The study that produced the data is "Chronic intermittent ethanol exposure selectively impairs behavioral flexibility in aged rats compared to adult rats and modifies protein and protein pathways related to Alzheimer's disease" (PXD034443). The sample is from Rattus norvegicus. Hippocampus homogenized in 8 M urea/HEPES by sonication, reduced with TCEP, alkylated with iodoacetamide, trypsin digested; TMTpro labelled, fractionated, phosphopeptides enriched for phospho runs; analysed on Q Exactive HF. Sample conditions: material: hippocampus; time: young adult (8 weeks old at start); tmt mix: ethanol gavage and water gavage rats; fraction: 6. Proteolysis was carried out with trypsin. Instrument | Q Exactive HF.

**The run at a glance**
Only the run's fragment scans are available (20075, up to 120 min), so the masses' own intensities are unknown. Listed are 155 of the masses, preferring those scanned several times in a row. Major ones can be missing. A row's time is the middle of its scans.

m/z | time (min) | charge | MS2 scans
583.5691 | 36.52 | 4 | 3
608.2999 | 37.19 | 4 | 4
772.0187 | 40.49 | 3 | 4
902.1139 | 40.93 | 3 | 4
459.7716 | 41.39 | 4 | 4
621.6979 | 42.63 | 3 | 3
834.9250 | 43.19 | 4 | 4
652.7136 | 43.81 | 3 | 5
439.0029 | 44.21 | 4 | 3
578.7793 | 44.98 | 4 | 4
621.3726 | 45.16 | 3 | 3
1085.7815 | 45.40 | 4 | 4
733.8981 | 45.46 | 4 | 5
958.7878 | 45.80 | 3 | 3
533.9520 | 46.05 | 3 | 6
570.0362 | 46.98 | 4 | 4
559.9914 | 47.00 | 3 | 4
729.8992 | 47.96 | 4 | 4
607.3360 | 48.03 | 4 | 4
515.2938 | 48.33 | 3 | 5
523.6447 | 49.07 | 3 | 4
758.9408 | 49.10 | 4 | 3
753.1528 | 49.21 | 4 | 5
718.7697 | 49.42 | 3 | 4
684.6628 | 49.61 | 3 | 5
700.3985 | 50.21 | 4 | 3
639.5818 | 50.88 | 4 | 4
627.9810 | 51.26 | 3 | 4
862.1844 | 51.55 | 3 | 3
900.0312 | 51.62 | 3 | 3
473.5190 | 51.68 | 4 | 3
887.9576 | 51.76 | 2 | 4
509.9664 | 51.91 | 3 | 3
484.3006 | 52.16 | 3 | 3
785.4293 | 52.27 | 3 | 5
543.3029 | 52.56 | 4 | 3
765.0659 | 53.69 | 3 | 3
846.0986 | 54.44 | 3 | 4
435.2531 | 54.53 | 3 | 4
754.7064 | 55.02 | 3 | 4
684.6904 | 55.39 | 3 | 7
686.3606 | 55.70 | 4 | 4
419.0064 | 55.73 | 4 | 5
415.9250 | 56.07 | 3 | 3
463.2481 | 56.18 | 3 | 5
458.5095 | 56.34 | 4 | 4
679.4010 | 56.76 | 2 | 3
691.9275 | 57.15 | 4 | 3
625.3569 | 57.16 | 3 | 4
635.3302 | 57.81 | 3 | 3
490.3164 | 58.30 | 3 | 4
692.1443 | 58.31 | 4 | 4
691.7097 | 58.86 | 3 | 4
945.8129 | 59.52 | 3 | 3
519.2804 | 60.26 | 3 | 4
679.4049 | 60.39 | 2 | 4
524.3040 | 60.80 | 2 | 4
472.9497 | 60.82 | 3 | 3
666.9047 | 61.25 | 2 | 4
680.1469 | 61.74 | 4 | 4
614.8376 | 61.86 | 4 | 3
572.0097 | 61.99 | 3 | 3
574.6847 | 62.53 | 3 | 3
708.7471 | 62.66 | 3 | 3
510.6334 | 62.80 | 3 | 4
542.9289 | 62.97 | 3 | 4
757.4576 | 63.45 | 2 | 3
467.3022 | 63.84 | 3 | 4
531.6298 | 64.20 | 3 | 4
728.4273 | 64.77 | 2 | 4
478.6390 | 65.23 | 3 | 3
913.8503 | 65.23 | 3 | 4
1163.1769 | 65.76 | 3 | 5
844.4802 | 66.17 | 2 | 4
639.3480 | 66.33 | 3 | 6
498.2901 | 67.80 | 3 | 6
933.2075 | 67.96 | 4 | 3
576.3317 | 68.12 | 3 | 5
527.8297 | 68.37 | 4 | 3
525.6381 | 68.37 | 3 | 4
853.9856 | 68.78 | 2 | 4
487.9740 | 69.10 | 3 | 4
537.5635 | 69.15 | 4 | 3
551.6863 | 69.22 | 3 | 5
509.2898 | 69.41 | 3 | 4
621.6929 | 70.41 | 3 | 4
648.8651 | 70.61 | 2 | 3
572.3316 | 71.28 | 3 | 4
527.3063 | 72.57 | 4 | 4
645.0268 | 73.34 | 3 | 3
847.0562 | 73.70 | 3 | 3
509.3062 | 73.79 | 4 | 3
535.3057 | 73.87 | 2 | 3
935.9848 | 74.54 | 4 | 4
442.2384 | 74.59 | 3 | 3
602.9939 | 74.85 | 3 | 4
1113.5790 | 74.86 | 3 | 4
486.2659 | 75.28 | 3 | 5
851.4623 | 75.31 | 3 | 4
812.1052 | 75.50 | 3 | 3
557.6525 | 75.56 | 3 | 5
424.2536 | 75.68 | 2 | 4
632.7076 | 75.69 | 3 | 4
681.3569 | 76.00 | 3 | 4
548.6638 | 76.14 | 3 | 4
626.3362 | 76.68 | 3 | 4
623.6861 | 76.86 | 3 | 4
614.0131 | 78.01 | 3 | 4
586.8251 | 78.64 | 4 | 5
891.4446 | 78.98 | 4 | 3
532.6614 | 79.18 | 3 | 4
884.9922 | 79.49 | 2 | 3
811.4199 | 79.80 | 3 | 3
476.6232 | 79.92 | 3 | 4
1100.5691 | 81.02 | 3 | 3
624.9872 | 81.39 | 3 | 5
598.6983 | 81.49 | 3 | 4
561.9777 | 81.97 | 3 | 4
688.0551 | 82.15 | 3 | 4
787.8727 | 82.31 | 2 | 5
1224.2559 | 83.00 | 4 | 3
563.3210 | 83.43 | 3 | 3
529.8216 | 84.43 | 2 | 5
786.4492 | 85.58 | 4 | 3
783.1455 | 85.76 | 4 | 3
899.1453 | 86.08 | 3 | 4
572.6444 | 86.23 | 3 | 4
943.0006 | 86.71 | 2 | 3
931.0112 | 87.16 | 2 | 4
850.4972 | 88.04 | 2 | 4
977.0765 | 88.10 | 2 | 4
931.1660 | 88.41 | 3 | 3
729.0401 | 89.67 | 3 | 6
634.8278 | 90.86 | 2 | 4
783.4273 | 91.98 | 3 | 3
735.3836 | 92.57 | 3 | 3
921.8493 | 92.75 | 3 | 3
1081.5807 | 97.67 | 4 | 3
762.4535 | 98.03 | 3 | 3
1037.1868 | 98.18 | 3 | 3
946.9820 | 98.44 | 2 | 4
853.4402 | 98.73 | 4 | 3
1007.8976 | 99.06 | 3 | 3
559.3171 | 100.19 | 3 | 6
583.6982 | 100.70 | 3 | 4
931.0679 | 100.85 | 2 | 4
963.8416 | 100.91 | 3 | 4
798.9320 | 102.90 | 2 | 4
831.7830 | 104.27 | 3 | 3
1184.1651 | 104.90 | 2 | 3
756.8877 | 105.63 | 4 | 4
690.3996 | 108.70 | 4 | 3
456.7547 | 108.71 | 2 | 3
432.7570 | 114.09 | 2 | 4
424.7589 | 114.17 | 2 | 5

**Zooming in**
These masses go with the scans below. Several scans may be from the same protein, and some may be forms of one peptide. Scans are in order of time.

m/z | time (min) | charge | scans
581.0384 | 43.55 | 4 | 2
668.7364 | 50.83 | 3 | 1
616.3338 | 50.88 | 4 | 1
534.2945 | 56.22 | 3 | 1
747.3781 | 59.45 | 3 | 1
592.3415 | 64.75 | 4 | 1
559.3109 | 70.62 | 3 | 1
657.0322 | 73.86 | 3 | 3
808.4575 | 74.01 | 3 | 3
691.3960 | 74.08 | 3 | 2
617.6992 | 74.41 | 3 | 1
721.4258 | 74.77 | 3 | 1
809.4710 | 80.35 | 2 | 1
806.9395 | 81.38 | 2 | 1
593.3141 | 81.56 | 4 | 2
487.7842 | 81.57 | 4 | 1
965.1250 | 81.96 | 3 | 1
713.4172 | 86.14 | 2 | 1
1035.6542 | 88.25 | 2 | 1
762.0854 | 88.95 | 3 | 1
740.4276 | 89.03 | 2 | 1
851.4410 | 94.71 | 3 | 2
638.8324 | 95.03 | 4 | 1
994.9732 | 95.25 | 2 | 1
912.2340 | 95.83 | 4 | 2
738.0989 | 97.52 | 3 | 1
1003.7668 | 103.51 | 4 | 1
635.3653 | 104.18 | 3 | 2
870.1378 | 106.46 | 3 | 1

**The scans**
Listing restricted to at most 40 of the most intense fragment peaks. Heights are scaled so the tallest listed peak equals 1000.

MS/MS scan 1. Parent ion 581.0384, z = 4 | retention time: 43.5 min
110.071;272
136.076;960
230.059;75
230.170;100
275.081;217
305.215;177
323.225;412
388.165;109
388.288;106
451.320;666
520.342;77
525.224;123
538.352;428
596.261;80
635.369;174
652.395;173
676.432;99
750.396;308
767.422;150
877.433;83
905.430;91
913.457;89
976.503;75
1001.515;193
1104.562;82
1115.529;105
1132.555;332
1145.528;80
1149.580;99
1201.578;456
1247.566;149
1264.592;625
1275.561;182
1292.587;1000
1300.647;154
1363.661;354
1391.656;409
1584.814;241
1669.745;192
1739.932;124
Putative IDs:
#1 (tmtpro)-C(cam)NLHATMC(cam)VYDNSK(tmtpro) (prob. 0.99)
Marked peaks:
- immonium H, 110.071
- immonium Y, 136.076
- cleaved tag, 305.215
- y1, 451.320
- y2-H2O, 520.342
- y2, 538.352
- y3-NH3, 635.369
- y3, 652.395
- y4-NH3, 750.396
- y4, 767.422
- y5-NH3, 913.457
- b6, 1001.515
- a7, 1104.562
- b7-NH3, 1115.529
- b7, 1132.555
- a8, 1264.592
- b8-NH3, 1275.561
- b8, 1292.587
- a9, 1363.661
- b9, 1391.656
- b11, 1669.745

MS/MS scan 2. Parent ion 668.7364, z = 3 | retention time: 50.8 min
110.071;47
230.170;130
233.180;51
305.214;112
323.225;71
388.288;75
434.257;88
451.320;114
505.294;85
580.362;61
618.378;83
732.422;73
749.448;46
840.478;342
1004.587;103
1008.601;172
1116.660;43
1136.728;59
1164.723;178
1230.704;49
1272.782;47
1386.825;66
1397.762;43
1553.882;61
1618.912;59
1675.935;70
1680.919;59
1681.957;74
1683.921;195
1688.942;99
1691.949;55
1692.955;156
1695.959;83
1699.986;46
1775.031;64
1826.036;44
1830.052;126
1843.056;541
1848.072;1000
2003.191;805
Putative IDs:
#1 (tmtpro)-EAINK(tmtpro)PYEK(tmtpro) (prob. 0.99)
Marked peaks:
- cleaved tag, 305.214
- b1, 434.257
- y1, 451.320
- b2, 505.294
- y2, 580.362
- b3, 618.378
- b4, 732.422
- y4, 840.478
- a5, 1136.728
- b5, 1164.723
- y5, 1272.782
- y6, 1386.825
- b8, 1553.882

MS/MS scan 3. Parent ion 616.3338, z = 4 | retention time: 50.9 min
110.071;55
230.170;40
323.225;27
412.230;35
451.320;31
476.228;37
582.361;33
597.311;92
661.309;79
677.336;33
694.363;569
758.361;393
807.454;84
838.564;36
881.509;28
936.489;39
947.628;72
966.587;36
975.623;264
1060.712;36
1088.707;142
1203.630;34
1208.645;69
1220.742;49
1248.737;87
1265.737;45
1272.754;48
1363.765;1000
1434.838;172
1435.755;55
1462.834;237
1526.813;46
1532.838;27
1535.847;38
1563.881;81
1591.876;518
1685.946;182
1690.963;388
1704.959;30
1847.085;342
Putative IDs:
#1 (tmtpro)-K(tmtpro)THLC(cam)DVEIPGQGPM(ox)R (prob. 0.99)
Marked peaks:
- immonium H, 110.071
- y4-CH4SO, 412.230
- y4, 476.228
- y6-CH4SO, 597.311
- y6, 661.309
- y7-CH4SO, 694.363
- y7, 758.361
- b2, 838.564
- y9-CH4SO, 936.489
- a3, 947.628
- b3, 975.623
- a4, 1060.712
- b4, 1088.707
- a5, 1220.742
- b5, 1248.737
- b6, 1363.765
- a7, 1434.838
- b7, 1462.834
- a8, 1563.881
- b8, 1591.876
- b9, 1704.959

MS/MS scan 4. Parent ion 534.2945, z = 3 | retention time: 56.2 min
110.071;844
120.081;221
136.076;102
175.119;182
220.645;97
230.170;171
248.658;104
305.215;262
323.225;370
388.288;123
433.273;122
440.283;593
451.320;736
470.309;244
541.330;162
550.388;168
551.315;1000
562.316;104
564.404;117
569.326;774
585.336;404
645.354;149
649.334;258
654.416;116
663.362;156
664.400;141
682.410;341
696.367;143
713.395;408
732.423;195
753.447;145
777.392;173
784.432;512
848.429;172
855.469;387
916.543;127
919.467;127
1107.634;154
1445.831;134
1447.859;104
Putative IDs:
#1 (tmtpro)-YTLAAQDLVM(ox)R (prob. 0.99)
Marked peaks:
- immonium Y, 136.076
- y1, 175.119
- cleaved tag, 305.215
- a1, 440.283
- y4-CH4SO, 470.309
- a2, 541.330
- b2-H2O, 551.315
- b2, 569.326
- y5-CH4SO, 585.336
- y5, 649.334
- a3, 654.416
- b3-H2O, 664.400
- b3, 682.410
- y6-CH4SO, 713.395
- b4, 753.447
- y6, 777.392
- y7-CH4SO, 784.432
- y7, 848.429
- y8-CH4SO, 855.469
- y8, 919.467

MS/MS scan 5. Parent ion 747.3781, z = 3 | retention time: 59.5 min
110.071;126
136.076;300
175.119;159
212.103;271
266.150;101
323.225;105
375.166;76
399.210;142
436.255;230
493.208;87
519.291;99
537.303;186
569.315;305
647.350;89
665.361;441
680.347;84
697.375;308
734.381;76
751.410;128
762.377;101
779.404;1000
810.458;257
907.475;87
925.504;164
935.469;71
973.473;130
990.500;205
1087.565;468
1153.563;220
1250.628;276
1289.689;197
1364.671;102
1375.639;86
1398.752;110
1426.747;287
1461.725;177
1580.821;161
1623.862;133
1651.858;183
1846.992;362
Putative IDs:
#1 (tmtpro)-MTQNPNYYNLQGISHR (prob. 0.99)
Marked peaks:
- immonium H, 110.071
- immonium Y, 136.076
- y1, 175.119
- NP internal, 212.103
- PNY internal, 375.166
- y3, 399.210
- b1, 436.255
- b2-H2O, 519.291
- b2, 537.303
- y5, 569.315
- b3-H2O, 647.350
- b3, 665.361
- y6-NH3, 680.347
- y6, 697.375
- a4, 751.410
- b4-NH3, 762.377
- b4, 779.404
- y7, 810.458
- y8-NH3, 907.475
- b6-NH3, 973.473
- b6, 990.500
- y9, 1087.565
- b7, 1153.563
- y10, 1250.628
- y11, 1364.671
- y12, 1461.725

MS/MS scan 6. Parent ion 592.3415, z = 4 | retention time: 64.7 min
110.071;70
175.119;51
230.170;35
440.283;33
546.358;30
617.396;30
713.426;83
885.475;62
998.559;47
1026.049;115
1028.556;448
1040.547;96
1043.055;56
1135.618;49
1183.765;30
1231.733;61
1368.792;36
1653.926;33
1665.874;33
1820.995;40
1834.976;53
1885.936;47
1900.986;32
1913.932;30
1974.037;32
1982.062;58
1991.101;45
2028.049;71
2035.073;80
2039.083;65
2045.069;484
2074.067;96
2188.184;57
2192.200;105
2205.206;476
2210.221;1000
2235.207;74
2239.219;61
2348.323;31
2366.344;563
Putative IDs: no peptide assigned

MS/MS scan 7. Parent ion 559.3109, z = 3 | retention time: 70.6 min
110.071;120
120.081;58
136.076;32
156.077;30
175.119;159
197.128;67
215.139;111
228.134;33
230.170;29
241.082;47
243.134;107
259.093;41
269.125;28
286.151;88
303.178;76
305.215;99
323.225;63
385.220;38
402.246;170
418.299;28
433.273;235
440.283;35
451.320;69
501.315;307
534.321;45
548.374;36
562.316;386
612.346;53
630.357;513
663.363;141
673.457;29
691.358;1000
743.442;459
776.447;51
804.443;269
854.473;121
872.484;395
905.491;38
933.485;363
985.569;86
Putative IDs:
#1 (tmtpro)-QEEIEIEVVQR (prob. 0.99)
Marked peaks:
- y1, 175.119
- EI-CO internal, 215.139
- VQ internal, 228.134
- EE-H2O internal, 241.082
- EI internal, 243.134
- EE internal, 259.093
- y2-NH3, 286.151
- y2, 303.178
- cleaved tag, 305.215
- y3-NH3, 385.220
- y3, 402.246
- b1, 433.273
- y4, 501.315
- a2, 534.321
- b2, 562.316
- y5-H2O, 612.346
- y5, 630.357
- a3, 663.363
- b3, 691.358
- y6, 743.442
- a4, 776.447
- b4, 804.443
- y7-H2O, 854.473
- y7, 872.484
- a5, 905.491
- b5, 933.485
- y8, 985.569

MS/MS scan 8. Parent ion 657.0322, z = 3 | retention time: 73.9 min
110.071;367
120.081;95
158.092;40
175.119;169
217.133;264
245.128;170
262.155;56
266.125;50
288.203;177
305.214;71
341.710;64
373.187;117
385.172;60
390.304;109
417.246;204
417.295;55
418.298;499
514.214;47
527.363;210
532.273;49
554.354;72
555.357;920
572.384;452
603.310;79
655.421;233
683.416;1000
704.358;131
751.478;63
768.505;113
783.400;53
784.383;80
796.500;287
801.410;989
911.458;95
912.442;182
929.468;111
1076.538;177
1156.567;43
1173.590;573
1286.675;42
Putative IDs:
#1 (tmtpro)-LHQLPFQPTADELR (prob. 0.99)
Marked peaks:
- immonium H, 110.071
- immonium F, 120.081
- y1-NH3, 158.092
- y1, 175.119
- PF-CO internal, 217.133
- PF internal, 245.128
- HQ internal, 266.125
- y2, 288.203
- cleaved tag, 305.214
- PFQ internal, 373.187
- PTAD internal, 385.172
- a1, 390.304
- y3, 417.246
- b1, 418.298
- PTADE internal, 514.214
- a2, 527.363
- y4, 532.273
- b2, 555.357
- y5, 603.310
- a3, 655.421
- b3, 683.416
- y6, 704.358
- a4, 768.505
- y7-H2O, 783.400
- y7-NH3, 784.383
- b4, 796.500
- y7, 801.410
- y8-H2O, 911.458
- y8-NH3, 912.442
- y8, 929.468
- y9, 1076.538
- y10-NH3, 1156.567
- y10, 1173.590
- y11, 1286.675

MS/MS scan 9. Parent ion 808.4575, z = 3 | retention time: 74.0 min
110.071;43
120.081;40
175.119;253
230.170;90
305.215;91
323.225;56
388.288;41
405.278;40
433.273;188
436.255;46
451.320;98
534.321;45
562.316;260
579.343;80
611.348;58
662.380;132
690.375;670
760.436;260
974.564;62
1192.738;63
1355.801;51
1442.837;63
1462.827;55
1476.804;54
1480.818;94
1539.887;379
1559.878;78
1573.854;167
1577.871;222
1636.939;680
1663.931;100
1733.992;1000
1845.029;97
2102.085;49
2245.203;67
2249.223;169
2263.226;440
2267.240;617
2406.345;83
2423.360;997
Putative IDs:
#1 (tmtpro)-QEQPPPSYK(tmtpro)PLFLDR (prob. 0.99)
Marked peaks:
- immonium F, 120.081
- y1, 175.119
- cleaved tag, 305.215
- a1, 405.278
- b1, 433.273
- a2, 534.321
- b2, 562.316
- a3, 662.380
- b3, 690.375
- y6, 760.436
- PPPSYK(tmtpro) internal, 974.564
- y7, 1192.738
- y8, 1355.801
- y9, 1442.837
- y10, 1539.887
- y11, 1636.939
- b9, 1663.931
- y12, 1733.992
- y13-NH3, 1845.029
- precursor, 2423.360

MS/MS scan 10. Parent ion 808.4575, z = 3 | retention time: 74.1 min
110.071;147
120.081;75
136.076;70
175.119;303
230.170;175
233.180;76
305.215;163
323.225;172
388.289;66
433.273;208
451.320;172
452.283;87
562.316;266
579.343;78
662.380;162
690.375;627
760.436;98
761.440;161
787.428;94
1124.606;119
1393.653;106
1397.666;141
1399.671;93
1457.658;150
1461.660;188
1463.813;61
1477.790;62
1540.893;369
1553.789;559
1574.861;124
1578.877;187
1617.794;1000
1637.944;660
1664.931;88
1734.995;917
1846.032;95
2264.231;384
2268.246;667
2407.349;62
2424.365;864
Same precursor as scan 9 and at about the same time. Recurring here: scan 9's b1, b2, b3, y1 and y6.
Putative IDs:
#1 (tmtpro)-QEQPPPSYK(tmtpro)PLFLDR (prob. 0.90)
Marked peaks:
- immonium F, 120.081
- immonium Y, 136.076
- y1, 175.119
- cleaved tag, 305.215
- b1, 433.273
- b2, 562.316
- a3, 662.380
- b3, 690.375
- y6, 760.436
- y10-H2O 2+, 761.440
- b4, 787.428

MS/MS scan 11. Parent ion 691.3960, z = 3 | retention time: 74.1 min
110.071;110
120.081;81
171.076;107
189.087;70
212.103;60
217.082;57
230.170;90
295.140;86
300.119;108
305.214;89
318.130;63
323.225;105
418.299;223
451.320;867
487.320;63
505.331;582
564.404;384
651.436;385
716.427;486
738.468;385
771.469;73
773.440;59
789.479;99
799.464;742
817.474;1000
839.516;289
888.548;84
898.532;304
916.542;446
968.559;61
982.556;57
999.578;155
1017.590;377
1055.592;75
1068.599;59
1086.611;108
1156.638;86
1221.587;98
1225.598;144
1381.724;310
Putative IDs:
#1 (tmtpro)-LSPNTVTSETSSLK(tmtpro) (prob. 0.99)
Marked peaks:
- TS-H2O internal, 171.076
- TS internal, 189.087
- PN internal, 212.103
- SE internal, 217.082
- TSE-H2O internal, 300.119
- cleaved tag, 305.214
- TSE internal, 318.130
- b1, 418.299
- y1, 451.320
- b2-H2O, 487.320
- b2, 505.331
- y2, 564.404
- y3, 651.436
- b4, 716.427
- y4, 738.468
- a5, 789.479
- b5-H2O, 799.464
- b5, 817.474
- y5, 839.516
- a6, 888.548
- b6-H2O, 898.532
- b6, 916.542
- y6, 968.559
- b7-H2O, 999.578
- b7, 1017.590
- y7, 1055.592
- b8-H2O, 1086.611
- y8, 1156.638

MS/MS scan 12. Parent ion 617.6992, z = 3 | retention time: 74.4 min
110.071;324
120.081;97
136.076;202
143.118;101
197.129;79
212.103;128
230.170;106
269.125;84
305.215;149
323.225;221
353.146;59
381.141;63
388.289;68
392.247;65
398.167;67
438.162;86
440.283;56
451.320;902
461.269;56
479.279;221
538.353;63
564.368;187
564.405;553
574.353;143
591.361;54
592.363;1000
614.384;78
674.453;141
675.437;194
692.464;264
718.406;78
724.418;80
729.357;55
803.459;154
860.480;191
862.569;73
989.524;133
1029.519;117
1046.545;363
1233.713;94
Putative IDs:
#1 (tmtpro)-SSLPNGEGLQLK(tmtpro) (prob. 0.99)
Marked peaks:
- PN internal, 212.103
- PNG internal, 269.125
- cleaved tag, 305.215
- b1, 392.247
- PNGE internal, 398.167
- y1, 451.320
- b2-H2O, 461.269
- b2, 479.279
- a3, 564.368
- y2, 564.405
- b3-H2O, 574.353
- b3, 592.363
- y3-H2O, 674.453
- y3-NH3, 675.437
- y3, 692.464
- b5, 803.459
- b6, 860.480
- y5, 862.569
- b7, 989.524
- b8-NH3, 1029.519
- b8, 1046.545

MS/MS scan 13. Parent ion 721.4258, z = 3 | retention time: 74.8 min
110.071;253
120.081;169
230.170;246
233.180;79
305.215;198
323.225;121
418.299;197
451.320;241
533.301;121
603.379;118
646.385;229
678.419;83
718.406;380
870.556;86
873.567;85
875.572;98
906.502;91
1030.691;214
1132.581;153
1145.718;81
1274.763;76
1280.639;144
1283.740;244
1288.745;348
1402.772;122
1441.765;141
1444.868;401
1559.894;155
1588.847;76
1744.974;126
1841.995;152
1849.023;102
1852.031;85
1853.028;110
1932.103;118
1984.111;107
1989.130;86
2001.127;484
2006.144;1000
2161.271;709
Putative IDs:
#1 (tmtpro)-LGQN(deam)GIEDFK(tmtpro)K(tmtpro) (prob. 0.99)
Marked peaks:
- immonium F, 120.081
- cleaved tag, 305.215
- b1, 418.299
- y1, 451.320
- b3, 603.379
- b4, 718.406
- y3, 1030.691
- b8, 1132.581
- y4, 1145.718
- y5, 1274.763
- y7, 1444.868
- y8, 1559.894
- y10, 1744.974

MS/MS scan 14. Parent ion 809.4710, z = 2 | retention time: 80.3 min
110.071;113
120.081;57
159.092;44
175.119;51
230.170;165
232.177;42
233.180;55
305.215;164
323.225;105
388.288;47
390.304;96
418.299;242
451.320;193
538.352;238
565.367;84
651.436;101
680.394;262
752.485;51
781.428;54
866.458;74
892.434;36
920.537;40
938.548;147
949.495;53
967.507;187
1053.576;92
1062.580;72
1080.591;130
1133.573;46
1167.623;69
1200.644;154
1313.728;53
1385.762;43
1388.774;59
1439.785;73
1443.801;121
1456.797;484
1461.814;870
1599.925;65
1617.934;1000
Putative IDs:
#1 (tmtpro)-LFDEGTISK(tmtpro) (prob. 0.99)
Marked peaks:
- immonium F, 120.081
- cleaved tag, 305.215
- a1, 390.304
- b1, 418.299
- y1, 451.320
- y2, 538.352
- b2, 565.367
- y3, 651.436
- b3, 680.394
- y4, 752.485
- b5, 866.458
- y6-H2O, 920.537
- y6, 938.548
- b6-H2O, 949.495
- b6, 967.507
- y7, 1053.576
- b7-H2O, 1062.580
- b7, 1080.591
- b8, 1167.623
- y8, 1200.644
- precursor, 1617.934

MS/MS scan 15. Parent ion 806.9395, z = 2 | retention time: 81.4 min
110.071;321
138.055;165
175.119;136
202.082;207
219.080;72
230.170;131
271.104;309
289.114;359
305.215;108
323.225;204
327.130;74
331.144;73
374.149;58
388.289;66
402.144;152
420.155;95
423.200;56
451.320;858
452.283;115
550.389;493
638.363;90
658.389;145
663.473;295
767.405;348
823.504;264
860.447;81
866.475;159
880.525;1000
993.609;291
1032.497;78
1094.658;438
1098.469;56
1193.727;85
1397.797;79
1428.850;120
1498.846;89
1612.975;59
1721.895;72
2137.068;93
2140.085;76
Putative IDs:
#1 SNSMVTLGC(cam)LVK(tmtpro) (prob. 0.99)
Marked peaks:
- b2, 202.082
- SM internal, 219.080
- b3-H2O, 271.104
- b3, 289.114
- cleaved tag, 305.215
- LGC(cam) internal, 331.144
- b4-H2O, 402.144
- b4, 420.155
- y1, 451.320
- y2, 550.389
- y3, 663.473
- y4, 823.504
- y5, 880.525
- y6, 993.609
- y7, 1094.658
- y8, 1193.727

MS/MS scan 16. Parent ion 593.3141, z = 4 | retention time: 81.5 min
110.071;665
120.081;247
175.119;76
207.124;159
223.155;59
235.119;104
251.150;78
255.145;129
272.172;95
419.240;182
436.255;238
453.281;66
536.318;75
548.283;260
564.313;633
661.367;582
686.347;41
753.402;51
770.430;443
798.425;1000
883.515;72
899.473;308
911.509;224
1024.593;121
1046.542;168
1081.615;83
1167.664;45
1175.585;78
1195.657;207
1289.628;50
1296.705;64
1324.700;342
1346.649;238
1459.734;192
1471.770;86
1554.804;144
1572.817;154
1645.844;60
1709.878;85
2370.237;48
Putative IDs:
#1 (tmtpro)-MQPHLLGNEFTHLEFPR (prob. 0.99)
Marked peaks:
- immonium H, 110.071
- immonium F, 120.081
- y1, 175.119
- PH-CO internal, 207.124
- HL-CO internal, 223.155
- PH internal, 235.119
- HL internal, 251.150
- y2-NH3, 255.145
- y2, 272.172
- y3, 419.240
- b1, 436.255
- a2, 536.318
- y4, 548.283
- b2, 564.313
- b3, 661.367
- a4, 770.430
- b4, 798.425
- a5, 883.515
- y7, 899.473
- b5, 911.509
- b6, 1024.593
- y8, 1046.542
- b7, 1081.615
- a8, 1167.664
- y9, 1175.585
- b8, 1195.657
- y10, 1289.628
- a9, 1296.705
- b9, 1324.700
- y11, 1346.649
- y12, 1459.734
- b10, 1471.770
- b11-H2O, 1554.804
- b11, 1572.817
- b12, 1709.878
- precursor, 2370.237

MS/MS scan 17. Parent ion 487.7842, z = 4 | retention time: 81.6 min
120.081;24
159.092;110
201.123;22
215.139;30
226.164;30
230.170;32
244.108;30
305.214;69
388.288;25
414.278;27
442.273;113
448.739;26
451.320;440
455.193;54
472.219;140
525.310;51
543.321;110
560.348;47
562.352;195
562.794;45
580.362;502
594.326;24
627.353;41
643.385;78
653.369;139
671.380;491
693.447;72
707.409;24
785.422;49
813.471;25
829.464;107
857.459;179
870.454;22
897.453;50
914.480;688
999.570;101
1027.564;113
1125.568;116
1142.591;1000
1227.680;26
Putative IDs:
#1 (tmtpro)-HTQWGIDILEK(tmtpro) (prob. 0.99)
Marked peaks:
- immonium W, 159.092
- y1 2+, 226.164
- WG internal, 244.108
- cleaved tag, 305.214
- a1, 414.278
- b1, 442.273
- b5-H2O 2+, 448.739
- y1, 451.320
- WGID internal, 472.219
- b2-H2O, 525.310
- b2, 543.321
- y2-H2O, 562.352
- b7-H2O 2+, 562.794
- y2, 580.362
- a3, 643.385
- b3-H2O, 653.369
- b3, 671.380
- y3, 693.447
- a4, 829.464
- b4, 857.459
- b5-NH3, 897.453
- b5, 914.480
- a6, 999.570
- b6, 1027.564
- b7-NH3, 1125.568
- b7, 1142.591

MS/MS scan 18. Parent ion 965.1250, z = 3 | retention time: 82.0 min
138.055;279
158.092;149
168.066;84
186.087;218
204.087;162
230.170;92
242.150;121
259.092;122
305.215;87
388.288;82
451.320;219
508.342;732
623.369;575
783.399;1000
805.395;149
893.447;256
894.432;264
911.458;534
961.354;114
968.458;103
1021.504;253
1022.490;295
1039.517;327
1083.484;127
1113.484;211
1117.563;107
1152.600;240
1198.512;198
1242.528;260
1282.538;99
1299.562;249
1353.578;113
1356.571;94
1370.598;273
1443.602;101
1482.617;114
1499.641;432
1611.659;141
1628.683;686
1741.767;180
Putative IDs:
#1 NASNPLAHYDDTAEEILQQC(cam)DGK(tmtpro) (prob. 0.99)
Marked peaks:
- a2, 158.092
- b2, 186.087
- LQ internal, 242.150
- EE internal, 259.092
- cleaved tag, 305.215
- y1, 451.320
- y2, 508.342
- y3, 623.369
- y4, 783.399
- b8, 805.395
- y5-H2O, 893.447
- y5-NH3, 894.432
- y5, 911.458
- b9, 968.458
- y6-H2O, 1021.504
- y6-NH3, 1022.490
- y6, 1039.517
- b10, 1083.484
- y7, 1152.600
- b11, 1198.512
- b12-NH3, 1282.538
- b12, 1299.562
- b13-NH3, 1353.578
- b13, 1370.598
- b14-NH3, 1482.617
- b14, 1499.641
- b15-NH3, 1611.659
- b15, 1628.683
- b16, 1741.767

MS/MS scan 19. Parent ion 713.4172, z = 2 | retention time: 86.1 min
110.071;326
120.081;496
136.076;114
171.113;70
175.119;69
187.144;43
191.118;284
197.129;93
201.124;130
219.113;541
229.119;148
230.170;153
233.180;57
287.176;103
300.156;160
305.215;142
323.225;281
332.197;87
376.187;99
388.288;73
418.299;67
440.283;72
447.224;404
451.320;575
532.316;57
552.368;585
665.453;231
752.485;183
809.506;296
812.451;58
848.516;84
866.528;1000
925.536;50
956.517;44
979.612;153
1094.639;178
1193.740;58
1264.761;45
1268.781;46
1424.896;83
Putative IDs:
#1 FAIDIGGSLTK(tmtpro) (prob. 0.99)
Marked peaks:
- immonium F, 120.081
- IG internal, 171.113
- a2, 191.118
- SL internal, 201.124
- b2, 219.113
- ID internal, 229.119
- AID internal, 300.156
- cleaved tag, 305.215
- b3, 332.197
- b4, 447.224
- y1, 451.320
- y2, 552.368
- y3, 665.453
- y4, 752.485
- y5, 809.506
- y6-H2O, 848.516
- y6, 866.528
- y7, 979.612
- y8, 1094.639

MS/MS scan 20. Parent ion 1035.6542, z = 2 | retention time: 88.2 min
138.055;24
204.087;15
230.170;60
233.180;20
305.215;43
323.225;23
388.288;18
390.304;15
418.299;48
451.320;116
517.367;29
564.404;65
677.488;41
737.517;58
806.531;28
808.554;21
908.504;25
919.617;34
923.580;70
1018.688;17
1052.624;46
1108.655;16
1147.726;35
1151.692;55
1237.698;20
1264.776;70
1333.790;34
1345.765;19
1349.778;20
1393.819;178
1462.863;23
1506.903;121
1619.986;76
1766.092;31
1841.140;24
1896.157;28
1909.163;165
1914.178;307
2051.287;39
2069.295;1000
Putative IDs:
#1 (tmtpro)-K(tmtpro)ADEVLEILK(tmtpro) (prob. 0.99)
Marked peaks:
- cleaved tag, 305.215
- y1, 451.320
- y2, 564.404
- y3, 677.488
- b1, 737.517
- y4, 806.531
- b2, 808.554
- y5, 919.617
- b3, 923.580
- y6, 1018.688
- b4, 1052.624
- y7, 1147.726
- b5, 1151.692
- b6, 1264.776
- y9, 1333.790
- b7, 1393.819
- b8, 1506.903
- b9, 1619.986

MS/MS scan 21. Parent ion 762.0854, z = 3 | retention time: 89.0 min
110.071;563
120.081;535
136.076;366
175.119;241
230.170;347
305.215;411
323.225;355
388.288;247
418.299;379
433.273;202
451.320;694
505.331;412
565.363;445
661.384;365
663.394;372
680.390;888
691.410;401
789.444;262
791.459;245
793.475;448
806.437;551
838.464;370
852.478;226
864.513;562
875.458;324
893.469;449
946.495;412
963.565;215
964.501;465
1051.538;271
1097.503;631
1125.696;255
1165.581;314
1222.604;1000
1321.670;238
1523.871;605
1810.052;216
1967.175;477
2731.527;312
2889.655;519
Putative IDs:
#1 (tmtpro)-SLWDSASGGGVVAIDNK(tmtpro) (prob. 0.99)
Marked peaks:
- cleaved tag, 305.215
- y1, 451.320
- b2, 505.331
- y2, 565.363
- y3, 680.390
- b3, 691.410
- y4, 793.475
- b4, 806.437
- y5, 864.513
- b5-H2O, 875.458
- b5, 893.469
- b6-H2O, 946.495
- b6, 964.501
- b7, 1051.538
- b9, 1165.581
- b10, 1222.604
- b11, 1321.670

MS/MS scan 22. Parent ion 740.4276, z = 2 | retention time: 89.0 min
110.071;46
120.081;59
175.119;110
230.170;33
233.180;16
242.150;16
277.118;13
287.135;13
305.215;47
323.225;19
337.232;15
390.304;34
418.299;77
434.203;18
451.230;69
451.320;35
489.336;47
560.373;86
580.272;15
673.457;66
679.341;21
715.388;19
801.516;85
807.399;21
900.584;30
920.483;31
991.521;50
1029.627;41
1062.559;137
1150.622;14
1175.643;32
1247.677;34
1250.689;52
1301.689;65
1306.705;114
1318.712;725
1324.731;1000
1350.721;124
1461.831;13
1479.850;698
Putative IDs:
#1 (tmtpro)-LAALQVEFER (prob. 0.99)
Marked peaks:
- immonium F, 120.081
- y1, 175.119
- y2-NH3, 287.135
- cleaved tag, 305.215
- a1, 390.304
- b1, 418.299
- y3-NH3, 434.203
- y3, 451.230
- b2, 489.336
- b3, 560.373
- y4, 580.272
- b4, 673.457
- y5, 679.341
- b5, 801.516
- y6, 807.399
- b6, 900.584
- y7, 920.483
- y8, 991.521
- b7, 1029.627
- y9, 1062.559
- precursor, 1479.850

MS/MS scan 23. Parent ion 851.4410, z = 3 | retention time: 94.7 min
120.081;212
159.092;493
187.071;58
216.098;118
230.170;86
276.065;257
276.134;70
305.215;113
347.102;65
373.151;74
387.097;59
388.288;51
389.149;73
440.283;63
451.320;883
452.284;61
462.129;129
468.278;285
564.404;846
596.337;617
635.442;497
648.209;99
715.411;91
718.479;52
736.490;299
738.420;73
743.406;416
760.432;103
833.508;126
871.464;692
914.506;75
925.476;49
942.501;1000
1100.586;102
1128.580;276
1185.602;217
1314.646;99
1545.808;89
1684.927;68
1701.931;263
Putative IDs:
#1 (tmtpro)-YQFQAWGEC(cam)DLNTALK(tmtpro) (prob. 0.99)
Marked peaks:
- immonium F, 120.081
- immonium W, 159.092
- GE internal, 187.071
- NT internal, 216.098
- C(cam)D internal, 276.065
- QF internal, 276.134
- cleaved tag, 305.215
- GEC(cam) internal, 347.102
- WGE internal, 373.151
- C(cam)DL internal, 389.149
- a1, 440.283
- y1, 451.320
- GEC(cam)D internal, 462.129
- b1, 468.278
- y2, 564.404
- b2, 596.337
- y3, 635.442
- a3, 715.411
- y4-H2O, 718.479
- y4, 736.490
- b3, 743.406
- y5-NH3, 833.508
- b4, 871.464
- a5, 914.506
- b5-NH3, 925.476
- b5, 942.501
- a6, 1100.586
- b6, 1128.580
- b7, 1185.602
- b8, 1314.646

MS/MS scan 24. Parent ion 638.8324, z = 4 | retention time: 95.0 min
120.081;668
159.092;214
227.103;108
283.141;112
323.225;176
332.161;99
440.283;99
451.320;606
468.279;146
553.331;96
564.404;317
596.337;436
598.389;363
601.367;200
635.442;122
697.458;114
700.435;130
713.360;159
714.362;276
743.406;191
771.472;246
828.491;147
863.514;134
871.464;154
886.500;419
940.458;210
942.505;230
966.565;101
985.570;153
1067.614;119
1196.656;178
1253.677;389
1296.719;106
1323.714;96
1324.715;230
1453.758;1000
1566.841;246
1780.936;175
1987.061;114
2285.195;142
The same neutral mass as scan 23, in a different charge state and at about the same time. The peaks in common include scan 23's b1, b2, b3, b4, b5, y1, y2 and y3.
Putative IDs:
#1 (tmtpro)-YQFQAWGEC(cam)DLNTALK(tmtpro) (prob. 0.99)
Marked peaks:
- immonium F, 120.081
- immonium W, 159.092
- a1, 440.283
- y1, 451.320
- b1, 468.279
- y2, 564.404
- b2, 596.337
- y3, 635.442
- b3, 743.406
- b4, 871.464
- b5, 942.505

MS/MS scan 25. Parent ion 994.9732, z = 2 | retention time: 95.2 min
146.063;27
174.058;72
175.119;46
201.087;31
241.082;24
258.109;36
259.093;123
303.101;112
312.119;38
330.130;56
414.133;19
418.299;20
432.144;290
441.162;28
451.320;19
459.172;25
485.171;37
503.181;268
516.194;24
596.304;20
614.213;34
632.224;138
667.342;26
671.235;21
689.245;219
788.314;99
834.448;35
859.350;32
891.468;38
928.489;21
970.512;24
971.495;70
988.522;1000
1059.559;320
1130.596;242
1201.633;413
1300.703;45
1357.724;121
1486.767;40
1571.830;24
Putative IDs:
#1 (ac)-MEEAEGVAAAPGPSSGLAFR (prob. 0.99)
Marked peaks:
- a1, 146.063
- b1, 174.058
- y1, 175.119
- EA internal, 201.087
- EE-H2O internal, 241.082
- AEG internal, 258.109
- EE internal, 259.093
- b2, 303.101
- EEA-H2O internal, 312.119
- EEA internal, 330.130
- b3-H2O, 414.133
- b3, 432.144
- EEAE internal, 459.172
- b4-H2O, 485.171
- b4, 503.181
- b5-H2O, 614.213
- b5, 632.224
- b6-H2O, 671.235
- b6, 689.245
- b7, 788.314
- y8, 834.448
- b8, 859.350
- y9, 891.468
- y10-H2O, 970.512
- y10-NH3, 971.495
- y10, 988.522
- y11, 1059.559
- y12, 1130.596
- y13, 1201.633
- y14, 1300.703
- y15, 1357.724
- y16, 1486.767

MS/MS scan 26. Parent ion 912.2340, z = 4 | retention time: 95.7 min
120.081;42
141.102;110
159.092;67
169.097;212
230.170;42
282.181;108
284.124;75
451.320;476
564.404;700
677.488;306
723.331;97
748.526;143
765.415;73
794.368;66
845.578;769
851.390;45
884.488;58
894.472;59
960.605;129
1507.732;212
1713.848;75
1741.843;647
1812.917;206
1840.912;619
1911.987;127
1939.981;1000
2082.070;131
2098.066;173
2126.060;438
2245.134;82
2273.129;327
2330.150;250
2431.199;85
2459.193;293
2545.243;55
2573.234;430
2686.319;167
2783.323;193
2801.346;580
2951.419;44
Putative IDs:
#1 (tmtpro)-C(cam)EEAGC(cam)GGLLRPHVVWFGENLDPAILK(tmtpro) (prob. 0.99)
Marked peaks:
- immonium F, 120.081
- PA-CO internal, 141.102
- immonium W, 159.092
- PA internal, 169.097
- PAI internal, 282.181
- DPA internal, 284.124
- y1, 451.320
- y2, 564.404
- y3, 677.488
- b3, 723.331
- y4, 748.526
- b4, 794.368
- y5, 845.578
- b5, 851.390
- y6, 960.605
- b11, 1507.732
- a13, 1713.848
- b13, 1741.843
- a14, 1812.917
- b14, 1840.912
- a15, 1911.987
- b15, 1939.981
- a16, 2098.066
- b16, 2126.060
- a17, 2245.134
- b17, 2273.129
- b18, 2330.150
- a19, 2431.199
- b19, 2459.193
- a20, 2545.243
- b20, 2573.234
- b21, 2686.319
- b22-H2O, 2783.323
- b22, 2801.346
- b24-H2O, 2951.419

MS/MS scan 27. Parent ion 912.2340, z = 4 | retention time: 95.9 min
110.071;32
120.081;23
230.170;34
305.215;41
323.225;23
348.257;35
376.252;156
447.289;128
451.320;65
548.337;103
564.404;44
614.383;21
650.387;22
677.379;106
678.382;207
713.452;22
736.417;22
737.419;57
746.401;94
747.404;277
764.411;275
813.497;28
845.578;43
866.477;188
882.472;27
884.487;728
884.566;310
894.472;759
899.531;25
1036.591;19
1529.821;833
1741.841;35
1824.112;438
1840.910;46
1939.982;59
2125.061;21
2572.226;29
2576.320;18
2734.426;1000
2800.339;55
The same precursor as scan 26 and at about the same time. Recurring here: scan 26's b13, b14, b15, y1, y2 and y5.
Putative IDs:
#1 (tmtpro)-C(cam)EEAGC(cam)GGLLRPHVVWFGENLDPAILK(tmtpro) (prob. 0.60)
Marked peaks:
- immonium H, 110.071
- immonium F, 120.081
- cleaved tag, 305.215
- y1, 451.320
- y2, 564.404
- y5, 845.578
- b13, 1741.841
- b14, 1840.910
- b15, 1939.982

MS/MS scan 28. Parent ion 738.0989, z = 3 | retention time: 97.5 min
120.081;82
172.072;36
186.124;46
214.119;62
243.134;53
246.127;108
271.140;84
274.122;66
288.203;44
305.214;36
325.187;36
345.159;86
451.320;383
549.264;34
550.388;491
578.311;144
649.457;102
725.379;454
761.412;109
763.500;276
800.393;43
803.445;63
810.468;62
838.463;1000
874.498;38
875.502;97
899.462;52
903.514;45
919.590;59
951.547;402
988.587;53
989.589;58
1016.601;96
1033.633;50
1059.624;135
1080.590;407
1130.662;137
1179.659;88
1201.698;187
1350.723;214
Putative IDs:
#1 (tmtpro)-TGDFLIEVNGVNVVK(tmtpro) (prob. 0.99)
Marked peaks:
- immonium F, 120.081
- NG internal, 172.072
- VN-CO internal, 186.124
- VN internal, 214.119
- IE internal, 243.134
- VNG internal, 271.140
- cleaved tag, 305.214
- y1, 451.320
- y2, 550.388
- b3, 578.311
- y3, 649.457
- b4, 725.379
- y4, 763.500
- a5, 810.468
- b5, 838.463
- y13 2+, 875.502
- y6, 919.590
- b6, 951.547
- y7-NH3, 1016.601
- y7, 1033.633
- b7, 1080.590
- b8, 1179.659
- b10, 1350.723

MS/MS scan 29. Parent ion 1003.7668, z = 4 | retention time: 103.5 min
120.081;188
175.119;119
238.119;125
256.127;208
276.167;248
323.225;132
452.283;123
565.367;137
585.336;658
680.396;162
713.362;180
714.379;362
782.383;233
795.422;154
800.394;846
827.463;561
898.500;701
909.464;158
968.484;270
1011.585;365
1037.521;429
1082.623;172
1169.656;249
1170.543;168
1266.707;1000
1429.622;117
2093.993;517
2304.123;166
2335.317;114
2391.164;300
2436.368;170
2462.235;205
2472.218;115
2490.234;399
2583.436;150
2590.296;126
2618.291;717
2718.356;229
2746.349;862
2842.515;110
Putative IDs:
#1 (tmtpro)-TC(cam)FSPASDGSDFTFLRPLSVQQPSALALEPEALR (prob. 0.99)
Marked peaks:
- immonium F, 120.081
- y1, 175.119
- SPA-H2O internal, 238.119
- SPA internal, 256.127
- y5, 585.336
- b3, 713.362
- y6, 714.379
- b4-H2O, 782.383
- b4, 800.394
- y7, 827.463
- y8, 898.500
- b6, 968.484
- y9, 1011.585
- y10, 1082.623
- y11, 1169.656
- b8, 1170.543
- y12, 1266.707
- b11, 1429.622
- b16, 2093.993
- b18, 2304.123
- y21, 2335.317
- b19, 2391.164
- y22, 2436.368
- a20, 2462.235
- b20-H2O, 2472.218
- b20, 2490.234
- y23, 2583.436
- a21, 2590.296
- b21, 2618.291
- a22, 2718.356
- b22, 2746.349
- y26, 2842.515

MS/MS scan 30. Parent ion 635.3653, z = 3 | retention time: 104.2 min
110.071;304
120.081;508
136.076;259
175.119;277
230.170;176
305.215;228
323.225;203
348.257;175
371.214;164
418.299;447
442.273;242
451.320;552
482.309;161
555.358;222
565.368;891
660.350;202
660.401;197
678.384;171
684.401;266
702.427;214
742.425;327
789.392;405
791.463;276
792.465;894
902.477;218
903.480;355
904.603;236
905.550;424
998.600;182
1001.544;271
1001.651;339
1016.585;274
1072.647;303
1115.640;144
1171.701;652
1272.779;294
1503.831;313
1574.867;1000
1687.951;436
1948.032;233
Putative IDs:
#1 (tmtpro)-LFPELVLEQQLDR (prob. 0.90)
Marked peaks:
- immonium F, 120.081
- y1, 175.119
- cleaved tag, 305.215
- b1, 418.299
- b2, 565.368
- b4, 791.463

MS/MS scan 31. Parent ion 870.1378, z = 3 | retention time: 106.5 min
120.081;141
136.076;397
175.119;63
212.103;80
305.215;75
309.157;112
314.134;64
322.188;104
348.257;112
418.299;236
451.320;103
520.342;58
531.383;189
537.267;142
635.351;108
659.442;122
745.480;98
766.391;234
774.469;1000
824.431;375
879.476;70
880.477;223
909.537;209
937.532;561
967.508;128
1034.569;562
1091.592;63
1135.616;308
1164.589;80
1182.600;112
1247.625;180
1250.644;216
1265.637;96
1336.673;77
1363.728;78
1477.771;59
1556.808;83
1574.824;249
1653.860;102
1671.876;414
Putative IDs:
#1 (tmtpro)-LLQDYPPNLDTPLPYLEFR (prob. 0.99)
Marked peaks:
- immonium F, 120.081
- immonium Y, 136.076
- y1, 175.119
- PN internal, 212.103
- cleaved tag, 305.215
- PPN internal, 309.157
- DTP internal, 314.134
- y2, 322.188
- b1, 418.299
- b2, 531.383
- PPNLD internal, 537.267
- b3, 659.442
- b4, 774.469
- y6, 824.431
- a5, 909.537
- b5, 937.532
- y9, 1135.616
- y10, 1250.644
- y11, 1363.728
- y12, 1477.771

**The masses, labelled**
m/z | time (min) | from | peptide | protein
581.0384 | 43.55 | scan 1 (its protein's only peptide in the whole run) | (tmtpro)-C(cam)NLHATMC(cam)VYDNSK(tmtpro) | Ntng1 (rests on one peptide)
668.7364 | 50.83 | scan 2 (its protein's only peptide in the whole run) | (tmtpro)-EAINK(tmtpro)PYEK(tmtpro) | Krit1 (rests on one peptide)
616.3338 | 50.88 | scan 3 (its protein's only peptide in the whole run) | (tmtpro)-K(tmtpro)THLC(cam)DVEIPGQGPM(ox)R | Nit1 (rests on one peptide)
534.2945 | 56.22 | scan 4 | (tmtpro)-YTLAAQDLVM(ox)R | Ppm1h
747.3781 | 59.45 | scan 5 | (tmtpro)-MTQNPNYYNLQGISHR | Snrnp200
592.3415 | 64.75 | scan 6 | not assigned | -
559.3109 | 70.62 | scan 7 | (tmtpro)-QEEIEIEVVQR | Flot2
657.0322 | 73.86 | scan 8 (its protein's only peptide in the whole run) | (tmtpro)-LHQLPFQPTADELR | Mast3 (rests on one peptide)
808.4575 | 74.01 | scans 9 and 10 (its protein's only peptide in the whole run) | (tmtpro)-QEQPPPSYK(tmtpro)PLFLDR | Prr7 (rests on one peptide)
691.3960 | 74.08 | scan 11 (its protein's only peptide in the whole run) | (tmtpro)-LSPNTVTSETSSLK(tmtpro) | Phactr2 (rests on one peptide)
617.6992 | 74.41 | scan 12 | (tmtpro)-SSLPNGEGLQLK(tmtpro) | Ppm1h
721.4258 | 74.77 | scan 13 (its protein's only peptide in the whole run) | (tmtpro)-LGQN(deam)GIEDFK(tmtpro)K(tmtpro) | Cdc42bpa (or a close relative) (rests on one peptide)
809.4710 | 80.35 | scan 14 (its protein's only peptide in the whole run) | (tmtpro)-LFDEGTISK(tmtpro) | Mb21d2 (rests on one peptide)
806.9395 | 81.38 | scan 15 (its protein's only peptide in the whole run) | SNSMVTLGC(cam)LVK(tmtpro) | Igg-2a (or a close relative) (rests on one peptide)
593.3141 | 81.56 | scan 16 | (tmtpro)-MQPHLLGNEFTHLEFPR | Ppm1h
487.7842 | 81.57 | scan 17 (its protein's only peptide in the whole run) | (tmtpro)-HTQWGIDILEK(tmtpro) | Fnbp1 (rests on one peptide)
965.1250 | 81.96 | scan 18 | NASNPLAHYDDTAEEILQQC(cam)DGK(tmtpro) | Cbs
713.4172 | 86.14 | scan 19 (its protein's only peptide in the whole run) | FAIDIGGSLTK(tmtpro) | Pank4 (rests on one peptide)
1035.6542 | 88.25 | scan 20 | (tmtpro)-K(tmtpro)ADEVLEILK(tmtpro) | Snrnp200
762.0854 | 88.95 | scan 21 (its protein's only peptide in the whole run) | (tmtpro)-SLWDSASGGGVVAIDNK(tmtpro) | Tsc22d2 (rests on one peptide)
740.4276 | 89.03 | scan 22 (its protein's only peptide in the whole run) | (tmtpro)-LAALQVEFER | Pex5 (rests on one peptide)
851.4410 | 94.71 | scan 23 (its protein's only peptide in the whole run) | (tmtpro)-YQFQAWGEC(cam)DLNTALK(tmtpro) | Ptn (rests on one peptide)
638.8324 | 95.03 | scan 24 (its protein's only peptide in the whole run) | (tmtpro)-YQFQAWGEC(cam)DLNTALK(tmtpro) | Ptn (rests on one peptide)
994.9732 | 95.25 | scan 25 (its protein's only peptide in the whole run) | (ac)-MEEAEGVAAAPGPSSGLAFR | Retreg3 (rests on one peptide)
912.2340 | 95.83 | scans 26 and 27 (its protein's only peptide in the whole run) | (tmtpro)-C(cam)EEAGC(cam)GGLLRPHVVWFGENLDPAILK(tmtpro) | Sirt5 (rests on one peptide)
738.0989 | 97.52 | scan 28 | (tmtpro)-TGDFLIEVNGVNVVK(tmtpro) | Shank3
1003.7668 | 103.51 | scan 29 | (tmtpro)-TC(cam)FSPASDGSDFTFLRPLSVQQPSALALEPEALR | Pcdhgc5
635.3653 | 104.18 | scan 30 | (tmtpro)-LFPELVLEQQLDR | Pcdhgc5
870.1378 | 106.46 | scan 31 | (tmtpro)-LLQDYPPNLDTPLPYLEFR | Shank3

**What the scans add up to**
- Scans 4, 12 and 16: 3 peptides of Protein phosphatase 1H (Ppm1h, Q5M821). These scans cover residues 122-133, 320-336 and 466-476 of its 513 residues.
- Scans 5 and 20: 2 peptides of U5 small nuclear ribonucleoprotein 200 kDa helicase (Snrnp200, F1LNJ2). These scans cover residues 285-294 and 1767-1782 of its 2139 residues.
- Scans 28 and 31: 2 peptides of SH3 and multiple ankyrin repeat domains protein 3 (Shank3, Q9JLU4). These scans cover residues 73-91 and 625-639 of its 1740 residues.
- Scans 29 and 30: 2 peptides of Protocadherin gamma-C5 (Pcdhgc5, C6JUM5). These scans cover residues 190-202 and 776-809 of its 944 residues.